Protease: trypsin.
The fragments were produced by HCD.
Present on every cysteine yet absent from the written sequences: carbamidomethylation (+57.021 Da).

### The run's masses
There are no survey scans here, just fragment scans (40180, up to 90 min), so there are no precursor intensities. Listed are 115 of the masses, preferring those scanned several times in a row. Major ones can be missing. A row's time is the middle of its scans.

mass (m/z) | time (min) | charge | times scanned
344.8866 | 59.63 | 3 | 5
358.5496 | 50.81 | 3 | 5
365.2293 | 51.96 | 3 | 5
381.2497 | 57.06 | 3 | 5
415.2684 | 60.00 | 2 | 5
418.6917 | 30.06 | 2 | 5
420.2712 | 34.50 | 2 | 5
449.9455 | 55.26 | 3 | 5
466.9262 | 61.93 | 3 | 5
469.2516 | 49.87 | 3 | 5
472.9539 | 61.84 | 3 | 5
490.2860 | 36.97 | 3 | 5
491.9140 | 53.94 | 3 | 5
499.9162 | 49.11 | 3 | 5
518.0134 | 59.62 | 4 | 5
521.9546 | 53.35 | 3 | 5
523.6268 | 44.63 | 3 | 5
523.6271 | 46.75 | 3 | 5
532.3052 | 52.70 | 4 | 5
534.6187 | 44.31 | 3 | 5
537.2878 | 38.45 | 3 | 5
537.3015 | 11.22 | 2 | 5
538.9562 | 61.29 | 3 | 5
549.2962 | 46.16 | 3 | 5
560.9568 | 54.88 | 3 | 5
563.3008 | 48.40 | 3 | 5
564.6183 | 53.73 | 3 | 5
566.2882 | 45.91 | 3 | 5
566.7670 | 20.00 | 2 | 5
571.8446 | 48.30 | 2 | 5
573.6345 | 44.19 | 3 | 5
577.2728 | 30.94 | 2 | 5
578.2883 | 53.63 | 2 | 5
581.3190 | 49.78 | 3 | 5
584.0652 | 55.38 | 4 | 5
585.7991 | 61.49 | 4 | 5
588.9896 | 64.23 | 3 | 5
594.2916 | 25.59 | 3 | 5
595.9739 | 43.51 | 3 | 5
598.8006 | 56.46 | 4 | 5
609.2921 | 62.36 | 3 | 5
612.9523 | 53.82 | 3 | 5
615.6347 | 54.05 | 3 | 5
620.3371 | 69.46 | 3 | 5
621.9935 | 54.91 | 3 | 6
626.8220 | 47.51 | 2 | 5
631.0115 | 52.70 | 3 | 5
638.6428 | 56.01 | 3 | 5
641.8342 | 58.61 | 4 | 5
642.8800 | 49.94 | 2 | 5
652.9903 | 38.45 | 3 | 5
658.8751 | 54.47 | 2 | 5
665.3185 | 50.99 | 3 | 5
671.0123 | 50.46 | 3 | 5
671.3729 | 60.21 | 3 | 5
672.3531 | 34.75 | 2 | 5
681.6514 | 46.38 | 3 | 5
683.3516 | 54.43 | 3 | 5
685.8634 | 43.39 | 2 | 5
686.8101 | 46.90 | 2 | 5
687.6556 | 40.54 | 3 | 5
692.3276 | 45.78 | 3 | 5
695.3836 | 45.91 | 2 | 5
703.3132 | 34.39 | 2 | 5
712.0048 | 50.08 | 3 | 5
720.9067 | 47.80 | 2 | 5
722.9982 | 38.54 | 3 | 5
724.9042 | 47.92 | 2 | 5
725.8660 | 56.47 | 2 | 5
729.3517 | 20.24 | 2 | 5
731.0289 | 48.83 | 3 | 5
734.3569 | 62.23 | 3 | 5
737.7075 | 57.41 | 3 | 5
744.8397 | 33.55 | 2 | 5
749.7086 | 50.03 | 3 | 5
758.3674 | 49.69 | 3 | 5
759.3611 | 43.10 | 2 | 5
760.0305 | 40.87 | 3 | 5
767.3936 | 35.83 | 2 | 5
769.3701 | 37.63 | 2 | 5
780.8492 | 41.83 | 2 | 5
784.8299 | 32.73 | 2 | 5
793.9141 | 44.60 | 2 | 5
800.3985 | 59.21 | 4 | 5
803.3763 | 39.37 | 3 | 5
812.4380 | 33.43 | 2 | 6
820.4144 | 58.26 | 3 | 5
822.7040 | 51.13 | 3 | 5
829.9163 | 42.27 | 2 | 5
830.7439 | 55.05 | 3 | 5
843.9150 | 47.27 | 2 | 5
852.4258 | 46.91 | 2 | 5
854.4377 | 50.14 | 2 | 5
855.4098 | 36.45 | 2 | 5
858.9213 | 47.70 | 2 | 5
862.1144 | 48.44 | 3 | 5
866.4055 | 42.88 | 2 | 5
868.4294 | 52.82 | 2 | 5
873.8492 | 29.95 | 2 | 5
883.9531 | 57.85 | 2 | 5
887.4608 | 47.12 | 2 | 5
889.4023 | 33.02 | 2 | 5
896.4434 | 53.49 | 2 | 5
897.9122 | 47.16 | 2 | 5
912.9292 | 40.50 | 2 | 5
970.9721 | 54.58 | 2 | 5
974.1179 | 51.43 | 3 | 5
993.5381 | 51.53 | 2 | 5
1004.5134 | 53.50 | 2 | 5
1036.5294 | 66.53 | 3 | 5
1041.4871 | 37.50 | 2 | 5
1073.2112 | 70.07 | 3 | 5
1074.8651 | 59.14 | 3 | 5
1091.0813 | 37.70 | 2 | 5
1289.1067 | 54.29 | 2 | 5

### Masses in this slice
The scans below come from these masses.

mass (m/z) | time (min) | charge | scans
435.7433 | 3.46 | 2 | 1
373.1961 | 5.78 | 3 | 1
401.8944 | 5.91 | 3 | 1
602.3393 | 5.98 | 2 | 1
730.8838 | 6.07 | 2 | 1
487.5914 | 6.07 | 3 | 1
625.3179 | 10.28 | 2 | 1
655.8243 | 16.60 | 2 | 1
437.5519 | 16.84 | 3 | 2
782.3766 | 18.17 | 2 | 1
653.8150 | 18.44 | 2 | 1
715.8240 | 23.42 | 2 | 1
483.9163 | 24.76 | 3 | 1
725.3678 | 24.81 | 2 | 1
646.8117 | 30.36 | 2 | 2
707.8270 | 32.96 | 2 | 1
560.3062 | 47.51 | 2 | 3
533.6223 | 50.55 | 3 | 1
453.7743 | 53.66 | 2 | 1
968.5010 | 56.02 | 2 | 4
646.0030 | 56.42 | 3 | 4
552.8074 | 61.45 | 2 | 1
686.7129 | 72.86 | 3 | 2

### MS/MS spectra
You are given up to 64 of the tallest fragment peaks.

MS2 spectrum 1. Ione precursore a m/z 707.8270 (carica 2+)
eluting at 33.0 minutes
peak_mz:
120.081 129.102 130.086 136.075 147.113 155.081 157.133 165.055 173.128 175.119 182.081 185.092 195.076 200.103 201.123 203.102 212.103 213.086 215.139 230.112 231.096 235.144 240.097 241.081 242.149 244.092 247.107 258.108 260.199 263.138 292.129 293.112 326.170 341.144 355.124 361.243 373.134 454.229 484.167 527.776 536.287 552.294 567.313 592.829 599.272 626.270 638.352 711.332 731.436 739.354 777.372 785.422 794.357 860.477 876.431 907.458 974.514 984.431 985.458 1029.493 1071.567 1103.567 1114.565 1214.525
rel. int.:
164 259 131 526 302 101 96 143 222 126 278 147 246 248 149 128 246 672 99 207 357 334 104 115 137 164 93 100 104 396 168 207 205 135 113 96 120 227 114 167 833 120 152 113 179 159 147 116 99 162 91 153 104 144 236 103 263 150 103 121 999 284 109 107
Likeliest peptide: SLTENMICAGYR
Chance of being right: 90%
Identified fragments:
136.075  Imm-Y
173.128  a2
739.354  y6
626.270  y5
984.431  y8
201.123  b2
175.119  y1
1214.525  y10

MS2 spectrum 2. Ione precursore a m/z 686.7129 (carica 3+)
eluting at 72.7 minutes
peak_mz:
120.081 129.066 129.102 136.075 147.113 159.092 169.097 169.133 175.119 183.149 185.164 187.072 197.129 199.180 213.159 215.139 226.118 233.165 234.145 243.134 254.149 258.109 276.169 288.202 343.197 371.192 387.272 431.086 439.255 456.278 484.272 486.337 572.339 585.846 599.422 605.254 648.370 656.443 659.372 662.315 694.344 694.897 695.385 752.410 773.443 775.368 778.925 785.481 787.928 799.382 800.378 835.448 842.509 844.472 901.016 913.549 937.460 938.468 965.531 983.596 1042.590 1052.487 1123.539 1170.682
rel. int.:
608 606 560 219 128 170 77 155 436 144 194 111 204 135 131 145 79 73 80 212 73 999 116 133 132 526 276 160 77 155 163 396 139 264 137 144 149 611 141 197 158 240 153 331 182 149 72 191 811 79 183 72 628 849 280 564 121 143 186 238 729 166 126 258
Likeliest peptide: GAELLADAFKEAGEGLVVLR
Chance of being right: 99%
Identified fragments:
258.109  b3
844.472  y16 2+
787.928  y15 2+
1042.590  y10
842.509  y8
656.443  y6
120.081  Imm-F
129.066  b2
913.549  y9
371.192  b4
175.119  y1
486.337  y4
752.410  y14 2+
901.016  y17 2+
387.272  y3
585.846  y11 2+
1170.682  y11
694.897  y13 2+
243.134  EL internal
185.164  LV-CO internal
785.481  y7
965.531  y18 2+
484.272  b5
456.278  a5
215.139  EL-CO internal
659.372  y12 2+
599.422  y5
288.202  y2
343.197  a4
213.159  LV internal
276.169  FK internal
187.072  AD internal
778.925  y15-H2O 2+

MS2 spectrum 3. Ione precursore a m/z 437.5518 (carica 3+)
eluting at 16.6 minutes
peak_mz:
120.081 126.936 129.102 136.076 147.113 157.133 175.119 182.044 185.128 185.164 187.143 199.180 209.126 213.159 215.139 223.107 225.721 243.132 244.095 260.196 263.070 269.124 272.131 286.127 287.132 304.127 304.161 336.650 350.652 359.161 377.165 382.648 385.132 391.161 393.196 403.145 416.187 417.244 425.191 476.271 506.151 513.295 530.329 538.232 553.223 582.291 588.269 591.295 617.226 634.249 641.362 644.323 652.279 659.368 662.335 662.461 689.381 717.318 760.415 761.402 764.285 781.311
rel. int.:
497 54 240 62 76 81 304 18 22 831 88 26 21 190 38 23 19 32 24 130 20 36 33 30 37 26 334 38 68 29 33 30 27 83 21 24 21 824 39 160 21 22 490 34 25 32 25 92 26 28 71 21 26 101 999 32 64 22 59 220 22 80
Likeliest peptide: FKDM[+15.9949]NELIER
Chance of being right: 99%
Identified fragments:
417.244  y3
120.081  Imm-F
530.329  y4
304.161  y2
175.119  y1
659.368  y5
391.161  b6 2+
781.311  b6
641.362  y5-H2O
215.139  EL-CO internal
287.132  y2-NH3
538.232  b4
243.132  EL internal
582.291  y9 2+
382.648  b6-NH3 2+
652.279  b5
244.095  NE internal
513.295  y4-NH3
717.318  b6-CH4SO
764.285  b6-NH3
209.126  y3 2+
506.151  DM[+15.9949]NE internal
263.070  DM[+15.9949] internal

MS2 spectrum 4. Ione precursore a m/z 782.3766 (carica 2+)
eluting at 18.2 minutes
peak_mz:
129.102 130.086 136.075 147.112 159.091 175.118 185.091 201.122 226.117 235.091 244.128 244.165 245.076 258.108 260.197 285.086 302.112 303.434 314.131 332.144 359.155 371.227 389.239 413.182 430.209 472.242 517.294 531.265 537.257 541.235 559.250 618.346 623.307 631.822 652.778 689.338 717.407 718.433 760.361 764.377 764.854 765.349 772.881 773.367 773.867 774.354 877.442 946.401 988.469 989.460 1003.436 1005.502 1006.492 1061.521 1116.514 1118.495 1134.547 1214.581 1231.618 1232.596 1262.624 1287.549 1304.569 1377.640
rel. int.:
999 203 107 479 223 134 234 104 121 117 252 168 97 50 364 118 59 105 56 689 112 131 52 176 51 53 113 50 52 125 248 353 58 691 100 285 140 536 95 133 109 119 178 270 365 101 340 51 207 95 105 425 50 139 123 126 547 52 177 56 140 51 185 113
Likeliest peptide: WDKEQCVTQEIK
Chance of being right: 99%
Identified fragments:
129.102  y1-H2O
631.822  y10 2+
1134.547  y9
147.112  y1
1005.502  y8
773.867  prec-NH3 2+
260.197  y2
618.346  y5
877.442  y7
689.338  y11 2+
773.367  prec-H2O 2+
244.128  DK internal
559.250  b4
159.091  Imm-W
988.469  y8-NH3
130.086  y1-NH3
1304.569  b10
413.182  b3-NH3
717.407  y6
1262.624  y10
371.227  y3-H2O
541.235  b4-H2O
1116.514  y9-H2O
517.294  y4
359.155  TQE internal
201.122  VT internal
652.778  b10 2+
302.112  b2
623.307  y10-NH3 2+
472.242  TQEI internal
389.239  y3
1287.549  b10-NH3
946.401  b7
430.209  b3
258.108  EQ internal

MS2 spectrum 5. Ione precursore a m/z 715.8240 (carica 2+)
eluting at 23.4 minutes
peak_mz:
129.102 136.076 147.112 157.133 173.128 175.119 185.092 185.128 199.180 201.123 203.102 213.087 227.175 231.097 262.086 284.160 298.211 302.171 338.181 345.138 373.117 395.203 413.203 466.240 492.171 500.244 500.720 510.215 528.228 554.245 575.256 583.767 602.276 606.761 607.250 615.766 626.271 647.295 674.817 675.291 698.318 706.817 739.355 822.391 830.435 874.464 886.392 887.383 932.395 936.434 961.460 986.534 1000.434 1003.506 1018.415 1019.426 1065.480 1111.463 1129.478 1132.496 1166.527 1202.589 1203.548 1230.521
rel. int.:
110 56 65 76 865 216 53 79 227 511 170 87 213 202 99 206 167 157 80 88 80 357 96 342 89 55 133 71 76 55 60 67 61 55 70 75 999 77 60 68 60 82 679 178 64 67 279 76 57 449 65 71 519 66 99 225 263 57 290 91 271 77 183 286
Compared with scan 1, this peptide measures about 15.99 Da heavier. Shared peaks include that scan's b2, y1, y5 and y6. Moved by the same mass: scan 1's y8 to 1000.434, y10 to 1230.521.
Likeliest peptide: SLTENM[+15.9949]ICAGYR
Chance of being right: 99%
Identified fragments:
626.271  y5
173.128  a2
739.355  y6
1000.434  y8
201.123  b2
936.434  y8-CH4SO
395.203  y3
466.240  y4
1129.478  y9
1230.521  y10
886.392  y7
1166.527  y10-CH4SO
1065.480  y9-CH4SO
175.119  y1
284.160  b3-H2O
231.097  TE internal
822.391  y7-CH4SO
203.102  TE-CO internal
302.171  b3
500.720  y8 2+
262.086  NM[+15.9949] internal
413.203  b4-H2O
345.138  TEN internal
213.087  TE-H2O internal
706.817  prec-H2O 2+
338.181  y2
528.228  b5-NH3
615.766  y10 2+
607.250  y10-NH3 2+
583.767  y10-CH4SO 2+
1111.463  y9-H2O
136.076  Imm-Y
606.761  y10-H2O 2+

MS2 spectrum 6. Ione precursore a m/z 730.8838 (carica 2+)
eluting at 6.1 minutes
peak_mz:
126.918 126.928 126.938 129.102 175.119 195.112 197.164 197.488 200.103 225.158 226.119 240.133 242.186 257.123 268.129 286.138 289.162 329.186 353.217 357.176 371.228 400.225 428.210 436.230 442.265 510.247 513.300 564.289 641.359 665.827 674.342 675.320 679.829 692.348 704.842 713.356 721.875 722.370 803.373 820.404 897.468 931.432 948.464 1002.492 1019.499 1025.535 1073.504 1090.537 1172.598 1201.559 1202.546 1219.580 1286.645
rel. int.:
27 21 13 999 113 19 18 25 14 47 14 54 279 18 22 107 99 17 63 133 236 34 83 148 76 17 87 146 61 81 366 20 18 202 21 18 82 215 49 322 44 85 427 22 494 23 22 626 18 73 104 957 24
Likeliest peptide: LKEAAQQQQFNR
Chance of being right: 99%
Identified fragments:
1219.580  y10
1090.537  y9
1019.499  y8
948.464  y7
674.342  y11 2+
820.404  y6
242.186  b2
371.228  b3
722.370  prec-NH3 2+
692.348  y5
436.230  y3
564.289  y4
175.119  y1
1202.546  y10-NH3
289.162  y2
513.300  b5
931.432  y7-NH3
721.875  prec-H2O 2+
665.827  y11-NH3 2+
442.265  b4
1201.559  y10-H2O
353.217  b3-H2O
641.359  b6
803.373  y6-NH3
225.158  b2-NH3
897.468  b8
1286.645  b11
1025.535  b9
1073.504  y9-NH3
675.320  y5-NH3
1172.598  b10
257.123  QQ internal
510.247  y8 2+
200.103  AQ internal

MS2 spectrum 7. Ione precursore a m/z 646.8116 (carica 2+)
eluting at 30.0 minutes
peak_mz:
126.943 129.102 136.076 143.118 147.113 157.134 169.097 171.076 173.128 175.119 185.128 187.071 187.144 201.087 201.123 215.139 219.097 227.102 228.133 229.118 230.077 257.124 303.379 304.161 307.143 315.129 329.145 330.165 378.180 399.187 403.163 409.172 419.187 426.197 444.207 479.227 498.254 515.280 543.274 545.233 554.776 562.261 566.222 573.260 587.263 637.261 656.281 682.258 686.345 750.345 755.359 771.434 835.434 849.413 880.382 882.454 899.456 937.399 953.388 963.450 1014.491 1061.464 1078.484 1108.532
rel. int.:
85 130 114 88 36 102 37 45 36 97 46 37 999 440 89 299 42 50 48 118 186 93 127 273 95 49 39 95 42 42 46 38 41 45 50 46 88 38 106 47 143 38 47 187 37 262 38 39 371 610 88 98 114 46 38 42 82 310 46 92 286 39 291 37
Likeliest peptide: TLDNVLAM[+15.9949]DER
Chance of being right: 99%
Identified fragments:
187.144  a2
750.345  y6
686.345  y6-CH4SO
215.139  b2
1078.484  y9
304.161  y2
637.261  y5
573.260  y5-CH4SO
230.077  DN internal
229.118  LD internal
543.274  b5
157.134  LA-CO internal
175.119  y1
330.165  b3
963.450  y8
201.123  LD-CO internal
899.456  y8-CH4SO
444.207  b4
566.222  y4
185.128  LA internal
849.413  y7
426.197  b4-H2O
419.187  y3
1061.464  y9-NH3
329.145  DNV internal
515.280  a5

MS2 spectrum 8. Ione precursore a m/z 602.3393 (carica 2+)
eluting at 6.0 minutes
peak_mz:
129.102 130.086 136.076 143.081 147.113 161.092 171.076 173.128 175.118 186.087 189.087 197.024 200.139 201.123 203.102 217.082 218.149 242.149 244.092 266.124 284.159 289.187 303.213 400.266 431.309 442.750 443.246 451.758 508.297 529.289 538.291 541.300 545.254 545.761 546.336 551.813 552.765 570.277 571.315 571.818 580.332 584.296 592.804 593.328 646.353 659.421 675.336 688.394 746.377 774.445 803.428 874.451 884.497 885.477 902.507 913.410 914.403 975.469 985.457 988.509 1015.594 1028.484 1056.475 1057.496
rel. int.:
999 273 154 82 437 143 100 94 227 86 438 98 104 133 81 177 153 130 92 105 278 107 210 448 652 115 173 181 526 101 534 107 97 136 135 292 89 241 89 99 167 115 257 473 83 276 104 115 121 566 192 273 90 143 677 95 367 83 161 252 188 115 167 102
Likeliest peptide: TSIQDIDKRK
Chance of being right: 99%
Identified fragments:
129.102  y1-H2O
902.507  y7
431.309  y3
774.445  y6
508.297  y8 2+
593.328  prec-H2O 2+
189.087  b2
147.113  y1
551.813  y9 2+
284.159  b3-H2O
659.421  y5
130.086  y1-NH3
303.213  y2
1015.594  y8
451.758  y7 2+
443.246  y7-NH3 2+
161.092  a2
885.477  y7-NH3
546.336  y4
201.123  SI internal
242.149  IQ internal
442.750  y7-H2O 2+
529.289  b9 2+
171.076  b2-H2O
545.254  b5
173.128  SI-CO internal
244.092  QD internal
884.497  y7-H2O

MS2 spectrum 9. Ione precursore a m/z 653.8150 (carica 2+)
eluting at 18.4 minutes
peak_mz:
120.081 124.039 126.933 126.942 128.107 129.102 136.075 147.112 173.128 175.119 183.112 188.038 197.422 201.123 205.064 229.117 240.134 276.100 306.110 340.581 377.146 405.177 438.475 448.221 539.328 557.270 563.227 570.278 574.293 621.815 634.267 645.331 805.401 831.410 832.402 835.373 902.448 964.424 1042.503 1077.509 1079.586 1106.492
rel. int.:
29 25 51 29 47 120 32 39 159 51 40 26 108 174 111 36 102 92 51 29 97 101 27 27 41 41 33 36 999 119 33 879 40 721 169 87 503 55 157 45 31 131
Likeliest peptide: VTGM[+15.9949]AWAPTSNR
Chance of being right: 99%
Identified fragments:
574.293  y5
645.331  y6
831.410  y7
902.448  y8
201.123  b2
173.128  a2
1042.503  y10-CH4SO
621.815  prec-CH4SO 2+
205.064  GM[+15.9949] internal
240.134  b3-H2O
405.177  b4
377.146  TGM[+15.9949]A internal
276.100  GM[+15.9949]A internal
306.110  TGM[+15.9949] internal
175.119  y1
557.270  y5-NH3
183.112  b2-H2O

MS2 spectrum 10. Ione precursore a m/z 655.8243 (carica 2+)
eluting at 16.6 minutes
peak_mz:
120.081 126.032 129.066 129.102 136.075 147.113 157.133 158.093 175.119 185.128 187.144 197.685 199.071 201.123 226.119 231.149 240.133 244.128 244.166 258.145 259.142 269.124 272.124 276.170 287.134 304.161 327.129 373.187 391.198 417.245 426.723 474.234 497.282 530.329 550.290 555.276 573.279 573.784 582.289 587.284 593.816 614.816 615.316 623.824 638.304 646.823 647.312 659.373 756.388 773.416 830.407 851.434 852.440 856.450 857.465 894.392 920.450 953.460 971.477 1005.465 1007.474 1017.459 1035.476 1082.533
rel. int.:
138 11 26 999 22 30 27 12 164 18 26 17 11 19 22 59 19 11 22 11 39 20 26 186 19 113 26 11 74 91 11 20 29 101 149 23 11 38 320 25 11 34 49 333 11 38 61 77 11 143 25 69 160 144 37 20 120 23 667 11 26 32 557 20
Same neutral mass as scan 3, at another charge and at about the same time. Shared peaks include scan 3's y1, y2, y3, y4, y5 and y9 2+.
Likeliest peptide: FKDM[+15.9949]NELIER
Chance of being right: 99%
Identified fragments:
971.477  y8-CH4SO
1035.476  y8
623.824  prec-CH4SO 2+
582.289  y9 2+
276.170  b2
175.119  y1
550.290  y9-CH4SO 2+
856.450  y7-CH4SO
773.416  y6
120.081  Imm-F
920.450  y7
304.161  y2
530.329  y4
417.245  y3
659.373  y5
391.198  b3
647.312  prec-NH3 2+
259.142  b2-NH3
646.823  prec-H2O 2+
1017.459  y8-H2O
830.407  b7-CH4SO
474.234  b4-CH4SO
287.134  y2-NH3
158.093  y1-NH3
756.388  y6-NH3
573.279  y9-H2O 2+
244.128  KD internal
373.187  b3-H2O

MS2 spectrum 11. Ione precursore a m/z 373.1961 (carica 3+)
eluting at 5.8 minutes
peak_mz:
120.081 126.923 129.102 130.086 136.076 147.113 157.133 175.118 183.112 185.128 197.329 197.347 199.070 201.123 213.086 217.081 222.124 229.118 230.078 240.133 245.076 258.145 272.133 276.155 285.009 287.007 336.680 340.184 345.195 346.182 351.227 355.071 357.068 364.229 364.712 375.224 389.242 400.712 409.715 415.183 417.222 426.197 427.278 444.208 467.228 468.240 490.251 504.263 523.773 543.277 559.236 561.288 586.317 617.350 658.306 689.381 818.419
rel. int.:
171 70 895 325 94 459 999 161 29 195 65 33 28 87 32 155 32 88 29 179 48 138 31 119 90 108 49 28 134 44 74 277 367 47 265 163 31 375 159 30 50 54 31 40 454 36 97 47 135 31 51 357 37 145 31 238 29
Likeliest peptide: ALDEKADVEK
Chance of being right: 99%
Identified fragments:
157.133  a2
129.102  y1-H2O
147.113  y1
467.228  y8 2+
400.712  y7-H2O 2+
561.288  y5
130.086  y1-NH3
689.381  y6
185.128  b2
375.224  y3
409.715  y7 2+
217.081  DE-CO internal
258.145  y2-H2O
523.773  y9 2+
345.195  y6 2+
276.155  y2
490.251  y4
229.118  LD internal
201.123  LD-CO internal
336.680  y6-NH3 2+
245.076  DE internal
444.208  DEKA internal
543.277  y5-H2O
415.183  ADVE internal
818.419  y7

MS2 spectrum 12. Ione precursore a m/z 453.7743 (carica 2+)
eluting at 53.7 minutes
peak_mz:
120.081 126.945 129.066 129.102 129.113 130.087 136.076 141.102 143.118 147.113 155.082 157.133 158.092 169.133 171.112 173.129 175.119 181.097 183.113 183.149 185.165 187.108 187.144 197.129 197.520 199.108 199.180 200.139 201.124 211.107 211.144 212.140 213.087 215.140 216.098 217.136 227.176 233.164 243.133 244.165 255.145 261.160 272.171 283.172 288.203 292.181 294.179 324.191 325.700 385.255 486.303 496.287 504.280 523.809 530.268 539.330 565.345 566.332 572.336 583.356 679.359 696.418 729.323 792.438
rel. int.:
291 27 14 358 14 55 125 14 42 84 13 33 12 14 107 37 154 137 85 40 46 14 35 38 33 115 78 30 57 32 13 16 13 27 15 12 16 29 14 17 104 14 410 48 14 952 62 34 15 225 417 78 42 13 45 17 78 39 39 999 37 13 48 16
Likeliest peptide: [-17.0265]-QVLPTIPR
Chance of being right: 99%
Identified fragments:
583.356  y5
292.181  y5 2+
486.303  y4
272.171  y2
385.255  y3
175.119  y1
181.097  PT-H2O internal
199.108  PT internal
171.112  PT-CO internal
255.145  y2-NH3
183.113  a2
565.345  y5-H2O
504.280  b5-H2O
183.149  LP-CO internal
566.332  y5-NH3
197.129  TI-H2O internal
187.144  TI-CO internal
324.191  b3
211.107  b2
215.140  TI internal
129.113  Imm-R
211.144  LP internal
158.092  y1-NH3

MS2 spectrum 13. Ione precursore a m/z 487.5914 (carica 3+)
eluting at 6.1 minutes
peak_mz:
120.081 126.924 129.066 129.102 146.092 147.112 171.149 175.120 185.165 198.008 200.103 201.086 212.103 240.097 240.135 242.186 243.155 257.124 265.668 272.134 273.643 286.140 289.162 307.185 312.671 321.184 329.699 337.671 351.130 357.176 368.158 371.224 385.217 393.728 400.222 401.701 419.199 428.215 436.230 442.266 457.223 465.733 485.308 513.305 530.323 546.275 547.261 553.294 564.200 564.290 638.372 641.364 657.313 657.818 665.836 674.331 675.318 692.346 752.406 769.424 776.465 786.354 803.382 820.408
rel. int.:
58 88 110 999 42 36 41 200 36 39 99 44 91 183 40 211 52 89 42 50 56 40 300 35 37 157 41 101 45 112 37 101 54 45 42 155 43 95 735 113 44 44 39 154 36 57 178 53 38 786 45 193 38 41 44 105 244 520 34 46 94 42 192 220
The same neutral mass as scan 6, in a different charge state and at about the same time. Recurring here: scan 6's b6, y1, y2, y3, y4, y5, y6 and y11 2+.
Likeliest peptide: LKEAAQQQQFNR
Chance of being right: 99%
Identified fragments:
564.290  y4
436.230  y3
692.346  y5
289.162  y2
675.318  y5-NH3
820.408  y6
242.186  b2
175.120  y1
641.364  b6
803.382  y6-NH3
547.261  y4-NH3
321.184  b6 2+
513.305  b5
442.266  b4
674.331  y11 2+
371.224  b3
200.103  AQ internal
257.124  QQ internal
120.081  Imm-F
546.275  y4-H2O
385.217  b7 2+
272.134  y2-NH3
769.424  b7
665.836  y11-NH3 2+
201.086  EA internal
419.199  y3-NH3
400.222  KEAA internal
485.308  a5
312.671  b6-NH3 2+
752.406  b7-NH3

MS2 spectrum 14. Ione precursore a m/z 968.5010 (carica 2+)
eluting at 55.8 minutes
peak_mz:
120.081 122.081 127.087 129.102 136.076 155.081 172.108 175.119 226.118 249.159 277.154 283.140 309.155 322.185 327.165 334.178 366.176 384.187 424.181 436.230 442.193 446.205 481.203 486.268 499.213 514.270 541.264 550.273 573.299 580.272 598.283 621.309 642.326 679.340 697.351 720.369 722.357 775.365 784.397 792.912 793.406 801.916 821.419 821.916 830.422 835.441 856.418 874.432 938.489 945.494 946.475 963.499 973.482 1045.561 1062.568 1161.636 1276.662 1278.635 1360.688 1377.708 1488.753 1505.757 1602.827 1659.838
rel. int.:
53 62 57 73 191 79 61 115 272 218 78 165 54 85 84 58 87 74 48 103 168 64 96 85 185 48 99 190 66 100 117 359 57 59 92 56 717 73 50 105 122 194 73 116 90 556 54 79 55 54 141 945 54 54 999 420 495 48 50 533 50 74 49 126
Likeliest peptide: LYGPQTDVVQLTANNFR
Chance of being right: 99%
Identified fragments:
1062.568  y9
963.499  y8
722.357  y6
835.441  y7
1377.708  y12
1276.662  y11
1161.636  y10
621.309  y5
226.118  PQ internal
249.159  a2
801.916  y14 2+
136.076  Imm-Y
550.273  y4
442.193  PQTD internal
283.140  GPQ internal
946.475  y8-NH3
1659.838  y15
793.406  y14-NH3 2+
821.916  y15-NH3 2+
175.119  y1
792.912  y14-H2O 2+
436.230  y3
541.264  PQTDV internal
830.422  y15 2+
322.185  y2
327.165  PQT internal
155.081  GP internal
874.432  b8
277.154  b2
1505.757  y13
384.187  GPQT internal
821.419  y15-H2O 2+
775.365  b7
446.205  YGPQ internal
334.178  b3
642.326  b6-H2O
127.087  GP-CO internal
945.494  y8-H2O
856.418  b8-H2O
309.155  PQT-H2O internal
120.081  Imm-F
1488.753  y13-NH3
1360.688  y12-NH3
1602.827  y14

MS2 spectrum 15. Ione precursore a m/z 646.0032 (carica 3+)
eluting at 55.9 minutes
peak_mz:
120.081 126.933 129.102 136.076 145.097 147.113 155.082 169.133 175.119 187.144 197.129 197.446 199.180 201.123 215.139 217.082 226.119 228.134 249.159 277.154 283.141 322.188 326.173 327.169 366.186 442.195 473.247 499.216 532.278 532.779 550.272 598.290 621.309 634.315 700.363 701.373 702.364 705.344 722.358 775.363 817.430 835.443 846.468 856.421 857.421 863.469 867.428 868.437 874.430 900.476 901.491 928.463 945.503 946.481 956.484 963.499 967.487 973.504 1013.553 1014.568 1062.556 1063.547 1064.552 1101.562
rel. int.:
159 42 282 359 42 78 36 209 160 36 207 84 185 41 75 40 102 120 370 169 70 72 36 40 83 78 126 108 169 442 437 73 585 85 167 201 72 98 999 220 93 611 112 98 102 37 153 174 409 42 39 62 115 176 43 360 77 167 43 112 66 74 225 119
Same neutral mass as scan 14, at another charge and at about the same time. Recurring here: scan 14's b8, y1, y2, y4, y5, y6, y7 and y8.
Likeliest peptide: LYGPQTDVVQLTANNFR
Chance of being right: 99%
Identified fragments:
722.358  y6
835.443  y7
621.309  y5
550.272  y4
874.430  b8
249.159  a2
963.499  y8
136.076  Imm-Y
775.363  b7
197.129  LT-H2O internal
946.481  y8-NH3
277.154  b2
973.504  b9
175.119  y1
120.081  Imm-F
473.247  y8-H2O 2+
228.134  VQ internal
1101.562  b10
945.503  a9
857.421  b8-H2O isotope
226.119  PQ internal
856.421  b8-H2O
817.430  y7-H2O
442.195  PQTD internal
215.139  LT internal
322.188  y2
283.141  GPQ internal
217.082  TD internal
327.169  PQT internal
155.082  GP internal
187.144  LT-CO internal

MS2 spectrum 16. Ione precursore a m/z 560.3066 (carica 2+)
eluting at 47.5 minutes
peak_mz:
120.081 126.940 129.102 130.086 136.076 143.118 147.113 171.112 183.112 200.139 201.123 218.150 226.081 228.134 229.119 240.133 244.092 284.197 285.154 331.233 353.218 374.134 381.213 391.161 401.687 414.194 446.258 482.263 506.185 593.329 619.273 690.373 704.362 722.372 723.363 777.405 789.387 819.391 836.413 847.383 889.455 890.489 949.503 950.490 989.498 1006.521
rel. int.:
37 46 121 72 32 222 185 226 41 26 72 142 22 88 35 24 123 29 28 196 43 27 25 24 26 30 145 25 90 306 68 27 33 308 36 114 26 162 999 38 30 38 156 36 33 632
Likeliest peptide: LGINEFDLAK
Chance of being right: 99%
Identified fragments:
836.413  y7
1006.521  y9
722.372  y6
593.329  y5
171.112  b2
143.118  a2
331.233  y3
147.113  y1
819.391  y7-NH3
949.503  y8
446.258  y4
218.150  y2
244.092  NE internal
129.102  y1-H2O
506.185  NEFD internal
228.134  IN internal
130.086  y1-NH3
201.123  y2-NH3
120.081  Imm-F
229.119  DL internal
989.498  y9-NH3
704.362  y6-H2O
284.197  b3
285.154  GIN internal
200.139  y2-H2O
381.213  b4-NH3
391.161  NEF internal
226.081  NE-H2O internal

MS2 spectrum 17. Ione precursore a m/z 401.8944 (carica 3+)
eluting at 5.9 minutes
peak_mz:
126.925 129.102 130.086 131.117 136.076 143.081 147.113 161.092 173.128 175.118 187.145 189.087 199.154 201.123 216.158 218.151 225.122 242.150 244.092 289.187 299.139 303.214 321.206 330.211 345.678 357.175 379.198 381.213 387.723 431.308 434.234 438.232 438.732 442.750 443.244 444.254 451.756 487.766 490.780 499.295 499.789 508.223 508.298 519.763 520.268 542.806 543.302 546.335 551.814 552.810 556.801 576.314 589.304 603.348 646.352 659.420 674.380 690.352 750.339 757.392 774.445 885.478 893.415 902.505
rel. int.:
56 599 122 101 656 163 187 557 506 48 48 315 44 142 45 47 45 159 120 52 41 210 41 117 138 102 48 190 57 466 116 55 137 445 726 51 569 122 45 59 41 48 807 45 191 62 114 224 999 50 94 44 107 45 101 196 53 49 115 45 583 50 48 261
Same neutral mass as scan 8, at another charge and at about the same time. Recurring here: that scan's y3, y4, y5, y6, y7, y7 2+, y8 2+ and y9 2+.
Likeliest peptide: TSIQDIDKRK
Chance of being right: 99%
Identified fragments:
551.814  y9 2+
508.298  y8 2+
443.244  y7-NH3 2+
129.102  y1-H2O
774.445  y6
451.756  y7 2+
161.092  a2
173.128  SI-CO internal
431.308  y3
442.750  y7-H2O 2+
189.087  b2
902.505  y7
546.335  y4
303.214  y2
659.420  y5
147.113  y1
242.150  IQ internal
201.123  SI internal
130.086  y1-NH3
244.092  QD internal
330.211  y5 2+
543.302  y9-NH3 2+
357.175  IQD internal
542.806  y9-H2O 2+
499.295  y8-H2O 2+
387.723  y6 2+
885.478  y7-NH3
216.158  y3 2+
321.206  y5-H2O 2+
499.789  y8-NH3 2+

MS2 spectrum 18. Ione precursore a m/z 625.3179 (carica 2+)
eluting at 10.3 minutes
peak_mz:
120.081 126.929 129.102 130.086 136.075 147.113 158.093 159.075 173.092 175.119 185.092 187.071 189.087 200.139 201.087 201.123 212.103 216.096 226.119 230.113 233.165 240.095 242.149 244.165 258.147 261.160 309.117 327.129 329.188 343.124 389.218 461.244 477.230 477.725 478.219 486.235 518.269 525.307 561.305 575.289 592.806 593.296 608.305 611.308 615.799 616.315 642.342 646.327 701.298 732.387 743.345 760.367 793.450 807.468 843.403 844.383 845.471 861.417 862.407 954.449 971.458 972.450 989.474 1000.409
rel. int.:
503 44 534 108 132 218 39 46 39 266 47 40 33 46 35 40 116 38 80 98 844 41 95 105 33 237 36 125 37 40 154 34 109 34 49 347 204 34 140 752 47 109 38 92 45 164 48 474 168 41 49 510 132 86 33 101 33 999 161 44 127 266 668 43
Likeliest peptide: FLAGRGSGDGANK
Chance of being right: 30%
Other contenders: FLQETQDNVR (confidence 5%); none of these (confidence 65%)
Identified fragments (top candidate):
861.417  b9
233.165  a2
989.474  b11
129.102  y1-H2O
120.081  Imm-F
486.235  y5-H2O
972.450  b11-NH3
261.160  b2
147.113  y1
616.315  prec-H2O 2+
389.218  b4
130.086  y1-NH3
242.149  LAG internal
843.403  b9-H2O

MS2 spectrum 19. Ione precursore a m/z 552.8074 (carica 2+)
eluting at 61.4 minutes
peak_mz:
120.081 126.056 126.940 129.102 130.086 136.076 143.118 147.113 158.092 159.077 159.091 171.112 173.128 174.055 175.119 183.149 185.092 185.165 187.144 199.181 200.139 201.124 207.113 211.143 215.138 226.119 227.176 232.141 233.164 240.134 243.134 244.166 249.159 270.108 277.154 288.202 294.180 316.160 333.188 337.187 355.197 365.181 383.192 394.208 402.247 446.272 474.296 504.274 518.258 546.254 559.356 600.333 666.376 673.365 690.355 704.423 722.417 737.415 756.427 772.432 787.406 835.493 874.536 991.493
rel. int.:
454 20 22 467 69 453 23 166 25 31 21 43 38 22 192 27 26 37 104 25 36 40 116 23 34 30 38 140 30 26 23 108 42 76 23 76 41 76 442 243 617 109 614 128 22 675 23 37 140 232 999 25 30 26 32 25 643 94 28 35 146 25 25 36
Likeliest peptide: [-17.0265]-QGTLYLLTGR
Chance of being right: 95%
Identified fragments:
559.356  y5
446.272  y4
722.417  y6
355.197  a4
383.192  b4
136.076  Imm-Y
333.188  y3
546.254  b5
175.119  y1
232.141  y2
518.258  a5
365.181  b4-H2O
187.144  TL-CO internal
270.108  b3
316.160  y3-NH3
249.159  LY-CO internal
227.176  LL internal
215.138  TL internal
159.077  GT internal
158.092  y1-NH3
199.181  LL-CO internal
835.493  y7
277.154  LY internal

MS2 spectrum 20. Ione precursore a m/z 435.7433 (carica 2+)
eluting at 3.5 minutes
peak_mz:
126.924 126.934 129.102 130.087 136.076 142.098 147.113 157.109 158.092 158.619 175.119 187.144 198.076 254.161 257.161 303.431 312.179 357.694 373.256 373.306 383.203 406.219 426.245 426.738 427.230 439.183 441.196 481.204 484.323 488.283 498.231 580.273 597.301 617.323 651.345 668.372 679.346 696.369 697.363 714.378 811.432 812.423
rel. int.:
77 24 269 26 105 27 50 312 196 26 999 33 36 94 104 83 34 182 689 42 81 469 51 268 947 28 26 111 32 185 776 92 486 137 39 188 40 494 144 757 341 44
Likeliest peptide: RPEDVVR
Chance of being right: 99%
Identified fragments:
175.119  y1
427.230  prec-NH3 2+
498.231  b4
714.378  y6
373.256  y3
696.369  b6
597.301  b5
157.109  y1-H2O
426.738  prec-H2O 2+
158.092  y1-NH3
668.372  a6
488.283  y4
357.694  y6 2+
617.323  y5
481.204  b4-NH3
257.161  y2-NH3
254.161  b2
580.273  b5-NH3
383.203  b3
679.346  b6-NH3
441.196  PEDV internal

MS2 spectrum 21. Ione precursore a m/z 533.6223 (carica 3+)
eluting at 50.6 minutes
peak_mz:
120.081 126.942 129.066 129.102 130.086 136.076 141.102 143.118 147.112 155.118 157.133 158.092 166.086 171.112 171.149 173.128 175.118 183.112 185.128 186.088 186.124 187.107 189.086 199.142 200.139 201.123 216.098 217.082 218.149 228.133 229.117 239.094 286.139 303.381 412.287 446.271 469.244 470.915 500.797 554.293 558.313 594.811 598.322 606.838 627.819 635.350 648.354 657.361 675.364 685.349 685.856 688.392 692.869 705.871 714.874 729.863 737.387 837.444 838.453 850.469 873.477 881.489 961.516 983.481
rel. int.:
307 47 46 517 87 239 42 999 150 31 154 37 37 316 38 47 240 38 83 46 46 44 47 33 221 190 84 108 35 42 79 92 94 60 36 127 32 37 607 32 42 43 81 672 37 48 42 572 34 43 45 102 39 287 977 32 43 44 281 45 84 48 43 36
Likeliest peptide: GIDTPDGLRLDTVAR
Chance of being right: 99%
Identified fragments:
143.118  a2
714.874  y13 2+
606.838  y11 2+
500.797  y9 2+
657.361  y12 2+
171.112  b2
705.871  y13-H2O 2+
175.118  y1
201.123  TV internal
446.271  y4
217.082  DT internal
286.139  b3
598.322  y11-NH3 2+
229.117  ID internal
173.128  TV-CO internal
189.086  DT-CO internal
558.313  y10 2+
648.354  y12-H2O 2+
183.112  TV-H2O internal
158.092  y1-NH3
627.819  b12 2+

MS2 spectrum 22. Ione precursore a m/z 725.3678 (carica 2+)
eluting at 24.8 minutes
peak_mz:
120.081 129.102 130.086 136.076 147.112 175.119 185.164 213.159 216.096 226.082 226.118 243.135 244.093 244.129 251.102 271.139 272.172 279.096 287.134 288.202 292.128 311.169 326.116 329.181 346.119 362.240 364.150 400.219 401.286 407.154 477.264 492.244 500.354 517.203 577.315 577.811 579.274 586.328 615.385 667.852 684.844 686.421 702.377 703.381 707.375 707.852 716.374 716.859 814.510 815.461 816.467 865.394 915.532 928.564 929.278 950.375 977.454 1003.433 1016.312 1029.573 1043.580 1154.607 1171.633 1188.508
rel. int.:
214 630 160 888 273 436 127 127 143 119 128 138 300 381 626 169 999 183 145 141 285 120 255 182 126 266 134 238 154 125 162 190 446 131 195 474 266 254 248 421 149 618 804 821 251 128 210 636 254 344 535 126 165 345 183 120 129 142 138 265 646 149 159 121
Likeliest peptide: DYQDNKADVILR
Chance of being right: 99%
Identified fragments:
136.076  Imm-Y
1043.580  y9
716.859  prec-NH3 2+
251.102  a2
686.421  y6
577.811  y10-NH3 2+
500.354  y4
175.119  y1
667.852  y11 2+
928.564  y8
244.093  QD internal
292.128  YQ internal
586.328  y10 2+
814.510  y7
615.385  y5
716.374  prec-H2O 2+
577.315  y10-H2O 2+
279.096  b2
1171.633  y10
401.286  y3
1154.607  y10-NH3
216.096  QD-CO internal
288.202  y2
185.164  VI-CO internal
213.159  VI internal
407.154  b3
950.375  b8

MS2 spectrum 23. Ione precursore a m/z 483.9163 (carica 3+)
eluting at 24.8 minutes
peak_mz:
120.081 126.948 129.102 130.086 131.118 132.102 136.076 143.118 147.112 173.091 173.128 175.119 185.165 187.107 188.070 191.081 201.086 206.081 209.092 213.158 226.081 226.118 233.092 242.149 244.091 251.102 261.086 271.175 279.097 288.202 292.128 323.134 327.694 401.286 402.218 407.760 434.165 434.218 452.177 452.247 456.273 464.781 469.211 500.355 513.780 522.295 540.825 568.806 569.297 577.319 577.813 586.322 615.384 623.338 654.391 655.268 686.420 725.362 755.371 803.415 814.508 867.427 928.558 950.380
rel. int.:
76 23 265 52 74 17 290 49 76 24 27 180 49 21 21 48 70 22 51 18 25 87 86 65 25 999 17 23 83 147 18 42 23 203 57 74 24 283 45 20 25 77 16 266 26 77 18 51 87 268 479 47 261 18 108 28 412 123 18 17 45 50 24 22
Same neutral mass as scan 22, in a different charge state and at about the same time. The peaks in common include scan 22's y2, y3, y4, y5, y6, y7, y8 and y10 2+.
Likeliest peptide: DYQDNKADVILR
Chance of being right: 99%
Identified fragments:
251.102  a2
577.813  y10-NH3 2+
686.420  y6
136.076  Imm-Y
577.319  y10-H2O 2+
500.355  y4
615.384  y5
401.286  y3
175.119  y1
288.202  y2
279.097  b2
464.781  y8 2+
522.295  y9 2+
407.760  y7 2+
185.165  VI-CO internal
586.322  y10 2+
814.508  y7
513.780  y9-NH3 2+
456.273  y8-NH3 2+
244.091  QD internal
928.558  y8
271.175  y2-NH3
950.380  b8
213.158  VI internal
292.128  YQ internal
261.086  b2-H2O

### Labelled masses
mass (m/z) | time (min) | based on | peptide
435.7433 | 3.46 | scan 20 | RPEDVVR
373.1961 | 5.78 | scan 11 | ALDEKADVEK
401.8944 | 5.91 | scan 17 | TSIQDIDKRK
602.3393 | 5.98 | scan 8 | TSIQDIDKRK
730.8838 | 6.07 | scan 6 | LKEAAQQQQFNR
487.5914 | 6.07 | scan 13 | LKEAAQQQQFNR
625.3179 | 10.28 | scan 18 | FLAGRGSGDGANK (only a guess)
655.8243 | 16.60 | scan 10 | FKDM[+15.9949]NELIER
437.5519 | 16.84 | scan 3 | FKDM[+15.9949]NELIER
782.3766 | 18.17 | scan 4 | WDKEQCVTQEIK
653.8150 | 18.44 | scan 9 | VTGM[+15.9949]AWAPTSNR
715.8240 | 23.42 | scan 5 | SLTENM[+15.9949]ICAGYR
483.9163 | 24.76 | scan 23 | DYQDNKADVILR
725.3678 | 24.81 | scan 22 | DYQDNKADVILR
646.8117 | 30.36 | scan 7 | TLDNVLAM[+15.9949]DER
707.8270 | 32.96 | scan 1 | SLTENMICAGYR
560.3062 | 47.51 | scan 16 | LGINEFDLAK
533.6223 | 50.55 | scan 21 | GIDTPDGLRLDTVAR
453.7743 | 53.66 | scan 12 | [-17.0265]-QVLPTIPR
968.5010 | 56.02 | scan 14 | LYGPQTDVVQLTANNFR
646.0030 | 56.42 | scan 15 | LYGPQTDVVQLTANNFR
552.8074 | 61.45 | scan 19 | [-17.0265]-QGTLYLLTGR
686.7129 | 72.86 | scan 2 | GAELLADAFKEAGEGLVVLR